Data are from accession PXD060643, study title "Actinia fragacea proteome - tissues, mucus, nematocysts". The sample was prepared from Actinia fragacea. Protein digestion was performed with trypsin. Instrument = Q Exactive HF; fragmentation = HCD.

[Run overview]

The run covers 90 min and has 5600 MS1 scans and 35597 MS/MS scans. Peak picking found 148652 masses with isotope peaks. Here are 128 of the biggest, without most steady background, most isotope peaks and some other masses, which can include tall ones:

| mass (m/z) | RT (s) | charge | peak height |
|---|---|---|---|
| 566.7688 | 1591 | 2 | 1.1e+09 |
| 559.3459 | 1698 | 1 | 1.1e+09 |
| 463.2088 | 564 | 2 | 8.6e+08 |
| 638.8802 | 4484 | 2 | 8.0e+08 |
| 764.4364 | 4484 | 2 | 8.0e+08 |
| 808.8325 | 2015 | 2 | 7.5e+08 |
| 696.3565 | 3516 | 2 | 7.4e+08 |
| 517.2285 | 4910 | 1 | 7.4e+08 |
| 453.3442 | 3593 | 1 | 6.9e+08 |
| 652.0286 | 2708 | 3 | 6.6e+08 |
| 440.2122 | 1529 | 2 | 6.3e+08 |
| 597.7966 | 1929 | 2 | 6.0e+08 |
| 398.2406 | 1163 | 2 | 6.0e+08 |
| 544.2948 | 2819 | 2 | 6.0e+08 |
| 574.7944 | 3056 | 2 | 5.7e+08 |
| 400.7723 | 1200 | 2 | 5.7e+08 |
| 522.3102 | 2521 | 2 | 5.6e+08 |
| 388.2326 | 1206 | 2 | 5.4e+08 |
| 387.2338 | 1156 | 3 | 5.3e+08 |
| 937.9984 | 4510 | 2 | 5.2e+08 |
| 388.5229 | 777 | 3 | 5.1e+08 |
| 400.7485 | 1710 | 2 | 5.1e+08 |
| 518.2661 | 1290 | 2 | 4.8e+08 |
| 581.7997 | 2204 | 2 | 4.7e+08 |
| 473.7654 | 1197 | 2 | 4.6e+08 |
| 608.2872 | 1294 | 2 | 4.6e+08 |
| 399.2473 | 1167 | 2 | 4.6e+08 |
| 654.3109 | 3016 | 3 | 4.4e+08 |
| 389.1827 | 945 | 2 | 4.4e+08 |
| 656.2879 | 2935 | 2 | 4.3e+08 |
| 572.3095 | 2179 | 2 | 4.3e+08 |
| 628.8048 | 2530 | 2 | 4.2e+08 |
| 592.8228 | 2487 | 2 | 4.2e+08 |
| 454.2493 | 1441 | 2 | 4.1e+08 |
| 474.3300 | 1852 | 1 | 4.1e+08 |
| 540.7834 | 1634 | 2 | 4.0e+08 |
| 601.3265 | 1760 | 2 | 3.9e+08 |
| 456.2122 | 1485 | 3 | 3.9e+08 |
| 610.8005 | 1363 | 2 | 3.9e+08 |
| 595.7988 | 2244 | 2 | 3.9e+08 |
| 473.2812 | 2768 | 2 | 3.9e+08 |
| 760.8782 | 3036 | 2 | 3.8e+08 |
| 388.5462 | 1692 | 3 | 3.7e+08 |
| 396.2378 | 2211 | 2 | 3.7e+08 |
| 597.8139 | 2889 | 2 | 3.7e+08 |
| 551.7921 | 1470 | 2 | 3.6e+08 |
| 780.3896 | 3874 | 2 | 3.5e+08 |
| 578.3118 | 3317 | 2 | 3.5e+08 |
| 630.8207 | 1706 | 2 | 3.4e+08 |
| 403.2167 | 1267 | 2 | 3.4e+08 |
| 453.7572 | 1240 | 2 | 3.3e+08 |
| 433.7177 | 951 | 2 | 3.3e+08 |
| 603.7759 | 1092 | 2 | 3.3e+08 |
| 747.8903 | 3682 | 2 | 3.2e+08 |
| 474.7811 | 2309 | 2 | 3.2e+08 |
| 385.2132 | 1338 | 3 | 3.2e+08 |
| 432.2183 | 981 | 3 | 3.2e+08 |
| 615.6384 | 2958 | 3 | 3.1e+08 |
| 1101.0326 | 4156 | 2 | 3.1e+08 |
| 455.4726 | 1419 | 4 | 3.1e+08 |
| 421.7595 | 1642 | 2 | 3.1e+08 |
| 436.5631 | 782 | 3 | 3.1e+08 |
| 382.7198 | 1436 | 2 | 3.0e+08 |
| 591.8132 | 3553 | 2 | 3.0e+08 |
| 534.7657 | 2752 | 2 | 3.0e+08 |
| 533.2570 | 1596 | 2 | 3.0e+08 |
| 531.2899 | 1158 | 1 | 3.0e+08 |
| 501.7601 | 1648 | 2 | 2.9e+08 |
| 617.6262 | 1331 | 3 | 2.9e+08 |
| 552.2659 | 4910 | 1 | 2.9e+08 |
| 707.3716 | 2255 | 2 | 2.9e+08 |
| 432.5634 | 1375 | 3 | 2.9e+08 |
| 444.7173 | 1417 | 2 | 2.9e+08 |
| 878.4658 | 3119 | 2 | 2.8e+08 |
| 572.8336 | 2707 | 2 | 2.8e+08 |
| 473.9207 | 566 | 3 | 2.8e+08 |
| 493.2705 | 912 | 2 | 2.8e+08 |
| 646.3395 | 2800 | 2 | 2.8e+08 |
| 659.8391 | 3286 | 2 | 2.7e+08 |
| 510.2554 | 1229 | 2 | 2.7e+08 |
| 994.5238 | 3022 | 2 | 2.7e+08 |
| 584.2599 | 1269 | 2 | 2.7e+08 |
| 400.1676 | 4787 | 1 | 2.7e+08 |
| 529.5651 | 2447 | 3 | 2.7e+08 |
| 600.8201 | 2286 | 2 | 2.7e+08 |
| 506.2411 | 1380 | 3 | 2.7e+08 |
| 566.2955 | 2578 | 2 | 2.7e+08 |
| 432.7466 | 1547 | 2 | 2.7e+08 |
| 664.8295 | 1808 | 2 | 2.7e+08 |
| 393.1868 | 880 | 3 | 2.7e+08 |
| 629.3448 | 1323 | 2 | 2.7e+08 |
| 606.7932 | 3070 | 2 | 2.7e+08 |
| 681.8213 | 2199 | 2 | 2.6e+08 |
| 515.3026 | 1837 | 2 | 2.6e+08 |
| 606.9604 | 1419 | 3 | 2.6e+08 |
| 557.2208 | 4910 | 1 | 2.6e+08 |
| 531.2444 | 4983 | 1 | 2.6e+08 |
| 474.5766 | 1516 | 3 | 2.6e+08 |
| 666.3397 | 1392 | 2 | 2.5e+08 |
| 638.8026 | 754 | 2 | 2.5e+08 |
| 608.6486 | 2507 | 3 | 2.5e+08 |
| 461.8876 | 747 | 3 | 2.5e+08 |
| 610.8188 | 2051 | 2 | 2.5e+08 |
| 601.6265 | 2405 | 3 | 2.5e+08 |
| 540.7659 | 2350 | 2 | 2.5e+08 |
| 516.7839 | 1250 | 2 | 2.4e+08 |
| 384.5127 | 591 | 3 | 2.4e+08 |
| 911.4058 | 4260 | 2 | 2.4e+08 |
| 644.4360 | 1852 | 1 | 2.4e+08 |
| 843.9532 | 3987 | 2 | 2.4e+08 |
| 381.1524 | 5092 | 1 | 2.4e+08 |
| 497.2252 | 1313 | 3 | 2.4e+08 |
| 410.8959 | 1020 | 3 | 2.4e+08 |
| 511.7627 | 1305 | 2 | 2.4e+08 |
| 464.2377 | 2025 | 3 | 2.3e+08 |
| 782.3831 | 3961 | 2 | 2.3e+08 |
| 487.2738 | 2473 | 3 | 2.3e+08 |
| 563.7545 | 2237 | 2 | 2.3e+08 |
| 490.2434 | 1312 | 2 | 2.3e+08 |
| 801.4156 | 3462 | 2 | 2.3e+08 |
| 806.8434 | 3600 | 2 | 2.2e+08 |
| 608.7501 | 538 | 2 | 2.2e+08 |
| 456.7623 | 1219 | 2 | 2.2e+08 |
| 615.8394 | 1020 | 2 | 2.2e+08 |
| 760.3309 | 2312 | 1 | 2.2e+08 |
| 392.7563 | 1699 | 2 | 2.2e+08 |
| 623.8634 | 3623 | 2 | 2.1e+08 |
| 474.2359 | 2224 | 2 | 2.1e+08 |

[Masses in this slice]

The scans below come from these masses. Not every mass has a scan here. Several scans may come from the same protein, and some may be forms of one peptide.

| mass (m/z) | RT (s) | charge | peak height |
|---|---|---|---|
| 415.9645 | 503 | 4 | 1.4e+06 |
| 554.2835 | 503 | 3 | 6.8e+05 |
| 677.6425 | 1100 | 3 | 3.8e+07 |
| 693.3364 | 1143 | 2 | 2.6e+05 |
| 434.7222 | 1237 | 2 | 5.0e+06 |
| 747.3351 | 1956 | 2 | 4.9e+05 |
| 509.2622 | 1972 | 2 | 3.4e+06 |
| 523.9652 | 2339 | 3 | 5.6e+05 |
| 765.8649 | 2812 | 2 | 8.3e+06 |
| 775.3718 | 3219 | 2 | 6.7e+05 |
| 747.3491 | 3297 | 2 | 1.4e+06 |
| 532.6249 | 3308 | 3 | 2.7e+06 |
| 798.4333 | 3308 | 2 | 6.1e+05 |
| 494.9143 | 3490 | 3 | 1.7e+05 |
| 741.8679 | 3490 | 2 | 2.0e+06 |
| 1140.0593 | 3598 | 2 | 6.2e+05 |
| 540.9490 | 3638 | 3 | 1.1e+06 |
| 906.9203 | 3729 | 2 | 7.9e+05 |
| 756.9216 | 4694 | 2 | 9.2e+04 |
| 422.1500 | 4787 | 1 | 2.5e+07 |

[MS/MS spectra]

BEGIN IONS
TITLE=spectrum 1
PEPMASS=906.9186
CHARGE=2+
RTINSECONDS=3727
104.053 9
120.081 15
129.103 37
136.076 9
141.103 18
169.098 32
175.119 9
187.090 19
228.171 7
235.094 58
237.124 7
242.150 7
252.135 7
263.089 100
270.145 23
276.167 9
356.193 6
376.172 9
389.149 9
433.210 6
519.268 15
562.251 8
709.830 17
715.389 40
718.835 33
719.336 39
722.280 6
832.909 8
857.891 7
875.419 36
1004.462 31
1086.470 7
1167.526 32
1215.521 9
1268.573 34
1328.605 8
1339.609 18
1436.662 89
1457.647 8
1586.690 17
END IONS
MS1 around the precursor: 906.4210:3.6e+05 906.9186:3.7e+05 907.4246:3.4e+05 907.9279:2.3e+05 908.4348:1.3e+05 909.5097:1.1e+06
Possible identities:
  MMIPATYEC[Carbamidomethyl]PVGWTR selected as M+1, very strong
What each peak is: {"b2": 263.089, "y12": 1436.662, "a2": 235.094, "y6": 715.389, "y12++ 13C": 719.336, "y7": 875.419, "y10": 1268.573, "y12++": 718.835, "internal PA": 169.098, "y9": 1167.526, "y8": 1004.462, "internal PAT": 270.145, "y11": 1339.609, "internal PA-CO": 141.103, "y12-H2O++": 709.830, "y4": 519.268, "imm M": 104.053, "y2": 276.167, "b3": 376.172, "imm Y": 136.076, "y1": 175.119, "internal PATYE": 562.251, "internal PAT-H2O": 252.135, "internal PATYEC[Carbamidomethyl]": 722.280, "internal PATY": 433.210}

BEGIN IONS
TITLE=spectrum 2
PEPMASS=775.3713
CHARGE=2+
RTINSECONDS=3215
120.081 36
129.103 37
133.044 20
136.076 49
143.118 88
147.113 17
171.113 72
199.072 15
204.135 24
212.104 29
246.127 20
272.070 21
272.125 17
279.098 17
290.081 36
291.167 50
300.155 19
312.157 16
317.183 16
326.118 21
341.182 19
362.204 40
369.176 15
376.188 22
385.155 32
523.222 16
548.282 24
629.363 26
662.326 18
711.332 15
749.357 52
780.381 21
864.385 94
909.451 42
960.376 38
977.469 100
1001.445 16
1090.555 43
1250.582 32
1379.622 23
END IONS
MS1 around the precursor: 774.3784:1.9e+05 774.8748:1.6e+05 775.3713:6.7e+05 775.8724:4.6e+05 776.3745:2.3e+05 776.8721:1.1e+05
Possible identities:
  AVEC[Carbamidomethyl]LLDSNWASGK, very strong
What each peak is: {"y9": 977.469, "y8": 864.385, "a2": 143.118, "b2": 171.113, "y7": 749.357, "y3": 291.167, "y10": 1090.555, "y4": 362.204, "y1-H2O": 129.103, "internal EC[Carbamidomethyl]": 290.081, "y11": 1250.582, "y2": 204.135, "y5": 548.282, "y12": 1379.622, "internal EC[Carbamidomethyl]-H2O": 272.070, "imm C(cam)": 133.044, "b3": 300.155, "y6": 662.326, "y1": 147.113}

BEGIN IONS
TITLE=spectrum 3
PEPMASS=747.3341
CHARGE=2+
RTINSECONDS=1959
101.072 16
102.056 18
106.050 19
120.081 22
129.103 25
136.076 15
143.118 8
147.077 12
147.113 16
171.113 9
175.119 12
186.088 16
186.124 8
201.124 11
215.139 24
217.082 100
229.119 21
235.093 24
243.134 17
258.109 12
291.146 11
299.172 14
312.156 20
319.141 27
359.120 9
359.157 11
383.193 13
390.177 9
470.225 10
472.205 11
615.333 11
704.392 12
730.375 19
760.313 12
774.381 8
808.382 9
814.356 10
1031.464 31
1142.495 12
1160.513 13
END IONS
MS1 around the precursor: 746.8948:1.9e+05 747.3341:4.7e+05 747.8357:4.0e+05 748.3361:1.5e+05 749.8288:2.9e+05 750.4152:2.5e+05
Possible identities:
  ELSASN[Deamidated]GATEQAVES, moderate
What each peak is: {"y2-H2O": 217.082, "y2": 235.093, "a2": 215.139, "internal VE": 229.119, "b3-H2O": 312.156, "y1": 106.050, "a1": 102.056, "b2": 243.134, "imm Q": 101.072, "internal QAV": 299.172, "b4-H2O": 383.193, "b12": 1160.513, "internal EQ": 258.109, "b12-H2O": 1142.495, "internal LS": 201.124, "internal TEQ": 359.157, "b5-H2O": 470.225, "b9-H2O": 814.356, "internal AV": 171.113, "internal AV-CO": 143.118}

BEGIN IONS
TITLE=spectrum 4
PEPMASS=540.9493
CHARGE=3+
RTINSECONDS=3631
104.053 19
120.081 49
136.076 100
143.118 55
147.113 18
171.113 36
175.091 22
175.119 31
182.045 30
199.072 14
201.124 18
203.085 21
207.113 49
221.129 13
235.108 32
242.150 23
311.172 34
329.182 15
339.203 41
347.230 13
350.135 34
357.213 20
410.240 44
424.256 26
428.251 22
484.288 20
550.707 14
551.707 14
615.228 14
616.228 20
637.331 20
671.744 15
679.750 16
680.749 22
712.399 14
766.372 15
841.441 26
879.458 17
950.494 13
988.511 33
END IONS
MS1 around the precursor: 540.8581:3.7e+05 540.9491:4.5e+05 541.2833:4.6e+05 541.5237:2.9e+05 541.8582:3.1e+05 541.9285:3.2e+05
Possible identities:
  VAYADLFEEVHSLK, very strong
What each peak is: {"imm Y": 136.076, "a2": 143.118, "imm F": 120.081, "b2": 171.113, "internal YAD": 350.135, "y8": 988.511, "y7": 841.441, "y4": 484.288, "y1": 147.113, "y6": 712.399, "y3": 347.230}

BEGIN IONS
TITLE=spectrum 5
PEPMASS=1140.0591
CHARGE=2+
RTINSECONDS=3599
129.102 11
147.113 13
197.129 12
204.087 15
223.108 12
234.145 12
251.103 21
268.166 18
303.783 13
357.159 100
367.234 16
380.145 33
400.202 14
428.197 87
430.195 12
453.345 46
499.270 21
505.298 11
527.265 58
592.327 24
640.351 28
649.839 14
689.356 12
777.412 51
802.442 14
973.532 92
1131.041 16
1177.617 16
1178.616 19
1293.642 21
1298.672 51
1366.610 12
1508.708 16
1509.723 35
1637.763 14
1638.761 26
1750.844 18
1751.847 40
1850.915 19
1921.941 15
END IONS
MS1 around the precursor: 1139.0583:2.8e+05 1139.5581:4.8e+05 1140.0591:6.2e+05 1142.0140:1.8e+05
Possible identities:
  C[Carbamidomethyl]PVAVLESEDGFPVGQSGTLSK selected as M+2, very strong
What each peak is: {"b3": 357.159, "y10": 973.532, "b4": 428.197, "b5": 527.265, "y8": 777.412, "y17 13C": 1751.847, "y15 13C": 1509.723, "b6": 640.351, "y16 13C": 1638.761, "y6": 592.327, "a5": 499.270, "y12 13C": 1178.616, "y17": 1750.844, "internal PVA": 268.166, "y12": 1177.617, "y15": 1508.708, "internal PVAV": 367.234, "y16": 1637.763, "a4": 400.202, "y1": 147.113, "y2": 234.145, "internal PV": 197.129, "y1-H2O": 129.102, "y5": 505.298}

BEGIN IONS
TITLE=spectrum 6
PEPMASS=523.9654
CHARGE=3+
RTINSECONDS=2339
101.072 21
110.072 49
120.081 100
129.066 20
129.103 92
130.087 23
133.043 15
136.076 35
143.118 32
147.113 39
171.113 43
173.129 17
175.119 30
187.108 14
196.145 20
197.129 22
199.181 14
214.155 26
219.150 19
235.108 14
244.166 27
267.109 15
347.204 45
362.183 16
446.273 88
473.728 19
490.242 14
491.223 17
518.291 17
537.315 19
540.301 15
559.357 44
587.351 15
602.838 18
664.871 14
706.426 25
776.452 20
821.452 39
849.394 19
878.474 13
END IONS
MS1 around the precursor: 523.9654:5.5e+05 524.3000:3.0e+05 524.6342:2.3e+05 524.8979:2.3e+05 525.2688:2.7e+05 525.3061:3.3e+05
Possible identities:
  QIHEIKDFLVTAR, very strong
What each peak is: {"imm F": 120.081, "y4": 446.273, "imm H": 110.072, "y3": 347.204, "y5": 559.357, "y7": 821.452, "y1": 175.119, "a2": 214.155, "y6": 706.426, "a1": 101.072, "prec-NH3+++": 518.291, "b4-NH3": 491.223, "b3-NH3": 362.183, "internal HE": 267.109, "b4-H2O": 490.242, "y11++": 664.871}

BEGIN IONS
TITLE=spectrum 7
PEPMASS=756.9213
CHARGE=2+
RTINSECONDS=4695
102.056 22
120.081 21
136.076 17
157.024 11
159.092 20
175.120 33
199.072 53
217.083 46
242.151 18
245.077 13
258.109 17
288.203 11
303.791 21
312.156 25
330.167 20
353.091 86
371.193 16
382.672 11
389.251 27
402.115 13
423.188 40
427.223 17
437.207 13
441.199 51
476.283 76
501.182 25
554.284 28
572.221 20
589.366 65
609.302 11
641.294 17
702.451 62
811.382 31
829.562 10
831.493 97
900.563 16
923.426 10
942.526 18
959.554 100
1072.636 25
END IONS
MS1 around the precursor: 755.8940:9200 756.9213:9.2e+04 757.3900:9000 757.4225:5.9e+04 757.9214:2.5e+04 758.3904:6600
Possible identities:
  [Gln->pyro-Glu]-QISELQEILSTIR, very strong
What each peak is: {"y8": 959.554, "y7": 831.493, "y4": 476.283, "y5": 589.366, "y6": 702.451, "internal SE-H2O": 199.072, "b4": 441.199, "internal SE": 217.083, "b4-H2O": 423.188, "y1": 175.120, "b7": 811.382, "b5": 554.284, "y3": 389.251, "y9": 1072.636, "b3": 312.156, "imm E": 102.056, "internal ISE": 330.167, "internal LQ": 242.151, "y8-NH3": 942.526, "internal QE": 258.109, "internal ELQ": 371.193, "y2": 288.203}

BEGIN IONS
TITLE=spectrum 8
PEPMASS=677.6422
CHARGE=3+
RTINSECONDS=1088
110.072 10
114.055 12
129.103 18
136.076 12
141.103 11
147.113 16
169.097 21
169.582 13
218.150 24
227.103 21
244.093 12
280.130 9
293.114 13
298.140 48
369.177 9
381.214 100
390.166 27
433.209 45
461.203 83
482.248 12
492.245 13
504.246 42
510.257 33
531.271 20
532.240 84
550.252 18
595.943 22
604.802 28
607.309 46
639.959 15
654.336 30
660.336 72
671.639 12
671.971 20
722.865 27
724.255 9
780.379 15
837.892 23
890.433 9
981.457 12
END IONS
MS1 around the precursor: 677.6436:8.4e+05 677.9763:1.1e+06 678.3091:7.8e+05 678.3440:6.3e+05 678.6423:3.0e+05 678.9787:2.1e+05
Possible identities: unidentified

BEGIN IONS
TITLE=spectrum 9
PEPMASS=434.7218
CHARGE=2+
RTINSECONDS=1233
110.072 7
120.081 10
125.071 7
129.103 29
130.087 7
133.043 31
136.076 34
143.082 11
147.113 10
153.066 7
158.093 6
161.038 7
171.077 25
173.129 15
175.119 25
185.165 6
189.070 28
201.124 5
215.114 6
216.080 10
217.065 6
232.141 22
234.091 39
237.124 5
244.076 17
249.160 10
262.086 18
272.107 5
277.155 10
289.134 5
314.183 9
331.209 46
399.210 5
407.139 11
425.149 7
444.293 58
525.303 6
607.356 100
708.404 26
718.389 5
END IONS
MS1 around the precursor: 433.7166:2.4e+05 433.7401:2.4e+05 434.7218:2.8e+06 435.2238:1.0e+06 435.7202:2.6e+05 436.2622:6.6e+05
Possible identities:
  C[Carbamidomethyl]TYIVGR, very strong
What each peak is: {"y5": 607.356, "y4": 444.293, "y3": 331.209, "a2": 234.091, "imm Y": 136.076, "a1": 133.043, "y6": 708.404, "y1": 175.119, "y2": 232.141, "b2": 262.086, "b2-H2O": 244.076, "b3-H2O": 407.139, "internal YI-CO": 249.160, "internal YI": 277.155, "y3-NH3": 314.183, "b3": 425.149, "y2-NH3": 215.114, "y1-NH3": 158.093}

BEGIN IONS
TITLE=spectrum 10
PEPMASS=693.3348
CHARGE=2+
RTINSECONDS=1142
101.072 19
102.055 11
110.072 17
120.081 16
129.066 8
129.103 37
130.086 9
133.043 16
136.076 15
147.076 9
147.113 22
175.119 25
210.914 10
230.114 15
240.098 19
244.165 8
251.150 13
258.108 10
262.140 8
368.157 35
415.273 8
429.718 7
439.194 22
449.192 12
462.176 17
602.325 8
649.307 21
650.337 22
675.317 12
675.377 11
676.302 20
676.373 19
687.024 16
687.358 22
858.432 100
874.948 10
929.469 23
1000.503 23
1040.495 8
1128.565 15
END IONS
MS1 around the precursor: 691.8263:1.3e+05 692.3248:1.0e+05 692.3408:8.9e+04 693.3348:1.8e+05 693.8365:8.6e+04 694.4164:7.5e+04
Possible identities:
  EQQAAPLAEEGSR, strong
What each peak is: {"y8": 858.432, "b3-H2O": 368.157, "y1": 175.119, "y10": 1000.503, "y9": 929.469, "b4-H2O": 439.194, "imm Q": 101.072, "b2-H2O": 240.098, "y11": 1128.565, "a2": 230.114, "a1": 102.055, "b2": 258.108, "y8++": 429.718}

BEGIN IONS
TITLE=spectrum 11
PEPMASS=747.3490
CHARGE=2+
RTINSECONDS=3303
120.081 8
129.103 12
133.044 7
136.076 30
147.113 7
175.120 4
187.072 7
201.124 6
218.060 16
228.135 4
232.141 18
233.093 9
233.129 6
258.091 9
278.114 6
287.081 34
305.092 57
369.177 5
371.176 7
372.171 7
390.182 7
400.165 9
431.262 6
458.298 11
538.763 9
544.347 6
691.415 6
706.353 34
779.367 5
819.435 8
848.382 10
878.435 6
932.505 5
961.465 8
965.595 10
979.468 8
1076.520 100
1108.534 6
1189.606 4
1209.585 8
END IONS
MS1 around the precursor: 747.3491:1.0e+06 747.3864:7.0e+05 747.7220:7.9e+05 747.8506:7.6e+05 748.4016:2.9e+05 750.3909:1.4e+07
Possible identities:
  C[Carbamidomethyl]GSLPC[Carbamidomethyl]LPYVDGR, very strong
What each peak is: {"y9": 1076.520, "b3": 305.092, "y6": 706.353, "b3-H2O": 287.081, "imm Y": 136.076, "y2": 232.141, "b2": 218.060, "y9++": 538.763, "internal PC[Carbamidomethyl]": 258.091, "b4-H2O": 400.165, "y8": 979.468, "y8-H2O": 961.465, "y7": 819.435, "internal LPC[Carbamidomethyl]": 371.176, "a1": 133.044, "internal SL": 201.124, "y1": 175.120, "y10": 1189.606}

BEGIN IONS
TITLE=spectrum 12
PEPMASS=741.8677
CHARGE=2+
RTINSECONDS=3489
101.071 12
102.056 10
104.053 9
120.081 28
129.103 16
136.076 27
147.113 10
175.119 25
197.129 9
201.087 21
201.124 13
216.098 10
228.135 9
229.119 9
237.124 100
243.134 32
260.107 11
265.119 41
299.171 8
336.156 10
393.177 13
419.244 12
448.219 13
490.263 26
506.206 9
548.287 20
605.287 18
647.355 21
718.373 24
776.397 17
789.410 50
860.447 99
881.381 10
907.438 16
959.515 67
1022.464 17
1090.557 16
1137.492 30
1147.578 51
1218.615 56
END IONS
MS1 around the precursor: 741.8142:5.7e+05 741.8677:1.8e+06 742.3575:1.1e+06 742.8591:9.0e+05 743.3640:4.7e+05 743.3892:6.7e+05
Possible identities:
  TYAGMVAALDESVR, very strong
What each peak is: {"a2": 237.124, "y8": 860.447, "y9": 959.515, "y12": 1218.615, "y11": 1147.578, "y7": 789.410, "b2": 265.119, "imm Y": 136.076, "y4": 490.263, "y1": 175.119, "y6": 718.373, "y5": 605.287, "y10": 1090.557, "internal LD-CO": 201.124, "b4": 393.177, "internal AGM": 260.107, "b3": 336.156, "imm E": 102.056, "internal LD": 229.119, "imm M": 104.053, "b5-H2O": 506.206}

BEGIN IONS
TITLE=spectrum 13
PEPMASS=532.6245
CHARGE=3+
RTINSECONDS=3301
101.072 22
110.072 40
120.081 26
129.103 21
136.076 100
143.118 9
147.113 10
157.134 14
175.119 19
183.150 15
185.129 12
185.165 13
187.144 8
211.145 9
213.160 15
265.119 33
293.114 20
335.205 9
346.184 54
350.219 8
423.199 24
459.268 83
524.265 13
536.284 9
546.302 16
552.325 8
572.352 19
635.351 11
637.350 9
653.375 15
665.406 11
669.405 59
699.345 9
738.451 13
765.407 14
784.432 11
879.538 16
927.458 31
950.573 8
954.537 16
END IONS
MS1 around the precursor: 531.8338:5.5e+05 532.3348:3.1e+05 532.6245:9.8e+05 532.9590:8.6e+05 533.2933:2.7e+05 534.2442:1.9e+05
Possible identities:
  YEVLHGIDPLLGNR, very strong
What each peak is: {"imm Y": 136.076, "y4": 459.268, "y6": 669.405, "y3": 346.184, "imm H": 110.072, "a2": 265.119, "b8": 927.458, "internal HGID": 423.199, "b2": 293.114, "y5": 572.352, "y1": 175.119, "y10++": 546.302, "y9": 954.537, "internal VL": 213.160, "internal PL-CO": 183.150, "internal VL-CO": 185.165, "y7": 784.432, "internal PL": 211.145, "b6": 699.345, "y6++": 335.205, "internal VLH": 350.219}

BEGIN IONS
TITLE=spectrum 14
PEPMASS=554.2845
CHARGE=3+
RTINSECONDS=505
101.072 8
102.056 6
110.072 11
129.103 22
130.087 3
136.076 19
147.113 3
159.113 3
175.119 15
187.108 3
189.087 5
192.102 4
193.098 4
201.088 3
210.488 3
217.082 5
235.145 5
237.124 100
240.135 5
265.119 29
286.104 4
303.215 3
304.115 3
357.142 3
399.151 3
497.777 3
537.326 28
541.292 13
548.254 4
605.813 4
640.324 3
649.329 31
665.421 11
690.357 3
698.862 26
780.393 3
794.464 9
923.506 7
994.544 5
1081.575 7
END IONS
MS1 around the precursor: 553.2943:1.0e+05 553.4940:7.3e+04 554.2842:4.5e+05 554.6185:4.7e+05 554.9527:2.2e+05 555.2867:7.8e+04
Possible identities:
  TYVSESAEEKPHKR, very strong
What each peak is: {"a2": 237.124, "y11++": 649.329, "b2": 265.119, "y4": 537.326, "y12++": 698.862, "imm Y": 136.076, "y1": 175.119, "y9++": 541.292, "imm H": 110.072, "y5": 665.421, "y6": 794.464, "y7": 923.506, "y9": 1081.575, "imm E": 102.056, "internal SE": 217.082, "internal SE-CO": 189.087, "y8": 994.544, "y10++": 605.813, "internal SES-H2O": 286.104, "y8++": 497.777, "y12-NH3++": 690.357, "internal SES": 304.115, "internal VS": 187.108, "internal AE": 201.088, "y2": 303.215, "y13++": 780.393, "internal VS-CO": 159.113, "y11-H2O++": 640.324}

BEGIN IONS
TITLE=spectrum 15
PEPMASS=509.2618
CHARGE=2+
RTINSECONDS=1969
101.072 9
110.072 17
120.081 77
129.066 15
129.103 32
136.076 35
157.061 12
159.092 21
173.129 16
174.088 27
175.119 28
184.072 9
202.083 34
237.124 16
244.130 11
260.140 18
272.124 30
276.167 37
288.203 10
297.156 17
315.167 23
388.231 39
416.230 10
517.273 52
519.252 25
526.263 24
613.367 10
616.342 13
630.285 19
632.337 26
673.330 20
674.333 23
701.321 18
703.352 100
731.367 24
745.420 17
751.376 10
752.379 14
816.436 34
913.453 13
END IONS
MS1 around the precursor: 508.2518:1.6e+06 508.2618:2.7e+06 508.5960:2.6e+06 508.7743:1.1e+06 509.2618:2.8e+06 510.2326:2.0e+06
Possible identities:
  NSLWEGGVR, very strong
What each peak is: {"y6": 703.352, "y5": 517.273, "y4": 388.231, "y7": 816.436, "b2": 202.083, "y1": 175.119, "a2": 174.088, "b3": 315.167, "imm W": 159.092, "b5": 630.285, "b3-H2O": 297.156, "b2-H2O": 184.072}

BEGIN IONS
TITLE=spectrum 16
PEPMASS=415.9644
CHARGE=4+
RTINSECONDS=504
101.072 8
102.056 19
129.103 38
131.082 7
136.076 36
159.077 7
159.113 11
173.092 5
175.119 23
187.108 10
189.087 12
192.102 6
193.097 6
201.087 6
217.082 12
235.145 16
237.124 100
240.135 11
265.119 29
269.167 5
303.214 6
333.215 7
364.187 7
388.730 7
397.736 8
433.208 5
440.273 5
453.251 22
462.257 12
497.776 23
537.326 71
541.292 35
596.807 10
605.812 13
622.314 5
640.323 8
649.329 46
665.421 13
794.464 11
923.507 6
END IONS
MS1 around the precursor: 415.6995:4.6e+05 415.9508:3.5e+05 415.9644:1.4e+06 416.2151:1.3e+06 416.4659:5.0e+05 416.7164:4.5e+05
The same neutral mass as scan 14, in a different charge state and at about the same time. The peaks in common include scan 14's y4, y5, y6, y7, y8++, y9++, y10++ and y11++.
Possible identities:
  TYVSESAEEKPHKR, very strong
What each peak is: {"a2": 237.124, "y4": 537.326, "y11++": 649.329, "imm Y": 136.076, "y9++": 541.292, "b2": 265.119, "y8++": 497.776, "y1": 175.119, "y7-H2O++": 453.251, "imm E": 102.056, "y10++": 605.812, "y5": 665.421, "internal SE-CO": 189.087, "y7++": 462.257, "internal SE": 217.082, "y6": 794.464, "internal VS-CO": 159.113, "internal VS": 187.108, "y10-H2O++": 596.807, "y11-H2O++": 640.323, "y6++": 397.736, "y5++": 333.215, "y6-H2O++": 388.730, "internal SA-CO": 131.082, "internal SA": 159.077, "b3": 364.187, "y7": 923.507, "internal AE": 201.087, "y2": 303.214, "y3": 440.273, "y4++": 269.167, "b4-H2O": 433.208, "internal AE-CO": 173.092}

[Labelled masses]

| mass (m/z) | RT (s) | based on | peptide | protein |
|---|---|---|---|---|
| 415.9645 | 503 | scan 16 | TYVSESAEEKPHKR | Beta-arrestin-1-like isoform X1 (A0A6P8IEZ3) |
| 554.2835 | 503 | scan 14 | TYVSESAEEKPHKR | Beta-arrestin-1-like isoform X1 (A0A6P8IEZ3) |
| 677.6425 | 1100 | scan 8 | unknown | - |
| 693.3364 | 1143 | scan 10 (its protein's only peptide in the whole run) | EQQAAPLAEEGSR | protein kinase C (A0A6P8IAY5) (rests on one peptide) |
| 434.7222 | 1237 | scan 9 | C[Carbamidomethyl]TYIVGR | Protein PRY1-like (A0A6P8I867) |
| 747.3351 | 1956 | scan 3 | ELSASN[Deamidated]GATEQAVES (uncertain) | Neurofilament heavy polypeptide-like (A0A6P8HI19), if the peptide is right |
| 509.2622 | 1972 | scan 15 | NSLWEGGVR | Uncharacterized protein LOC116286353 (A0A6P8H8C9) |
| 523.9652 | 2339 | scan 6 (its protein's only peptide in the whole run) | QIHEIKDFLVTAR | Large ribosomal subunit protein eL38 (A0A6P8ID84) (rests on one peptide) |
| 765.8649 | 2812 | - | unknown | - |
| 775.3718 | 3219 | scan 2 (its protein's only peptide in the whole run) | AVEC[Carbamidomethyl]LLDSNWASGK | Translocation protein SEC62 (A0A6P8H2R2) (rests on one peptide) |
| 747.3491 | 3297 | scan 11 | C[Carbamidomethyl]GSLPC[Carbamidomethyl]LPYVDGR | Short-chain collagen C4-like (A0A6P8ISP9) |
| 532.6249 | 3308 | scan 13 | YEVLHGIDPLLGNR | Uncharacterized protein LOC116286353 (A0A6P8H8C9) |
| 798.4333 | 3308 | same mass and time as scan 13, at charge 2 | YEVLHGIDPLLGNR | Uncharacterized protein LOC116286353 (A0A6P8H8C9) |
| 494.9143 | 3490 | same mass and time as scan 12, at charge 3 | TYAGMVAALDESVR | Uncharacterized protein LOC116286353 (A0A6P8H8C9) |
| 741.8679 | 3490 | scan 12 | TYAGMVAALDESVR | Uncharacterized protein LOC116286353 (A0A6P8H8C9) |
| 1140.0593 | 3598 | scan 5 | C[Carbamidomethyl]PVAVLESEDGFPVGQSGTLSK selected as M+2 | Beta-arrestin-1-like isoform X1 (A0A6P8IEZ3) |
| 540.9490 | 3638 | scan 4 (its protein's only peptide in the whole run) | VAYADLFEEVHSLK | Coronin (A0A6P8H302) (rests on one peptide) |
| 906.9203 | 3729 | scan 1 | MMIPATYEC[Carbamidomethyl]PVGWTR selected as M+1 | Short-chain collagen C4-like (A0A6P8ISP9) |
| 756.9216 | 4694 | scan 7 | [Gln->pyro-Glu]-QISELQEILSTIR | Nucleoprotein TPR-like isoform X1 (A0A6P8J3F4) |
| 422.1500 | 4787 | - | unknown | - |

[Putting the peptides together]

- Scans 1 and 11: 2 peptides of Short-chain collagen C4-like (LOC116304598, A0A6P8ISP9, Actinia tenebrosa). These scans cover residues 193-207 and 254-266 of its 275 residues.
- Scans 5, 14 and 16: 2 peptides of Beta-arrestin-1-like isoform X1 (LOC116300307, A0A6P8IEZ3, Actinia tenebrosa). These scans cover residues 162-175 and 265-286 of its 436 residues.
- Scans 12, 13 and 15: 3 peptides of Uncharacterized protein LOC116286353 (LOC116286353, A0A6P8H8C9, Actinia tenebrosa). These scans cover residues 251-264, 309-317 and 379-392 of its 1142 residues.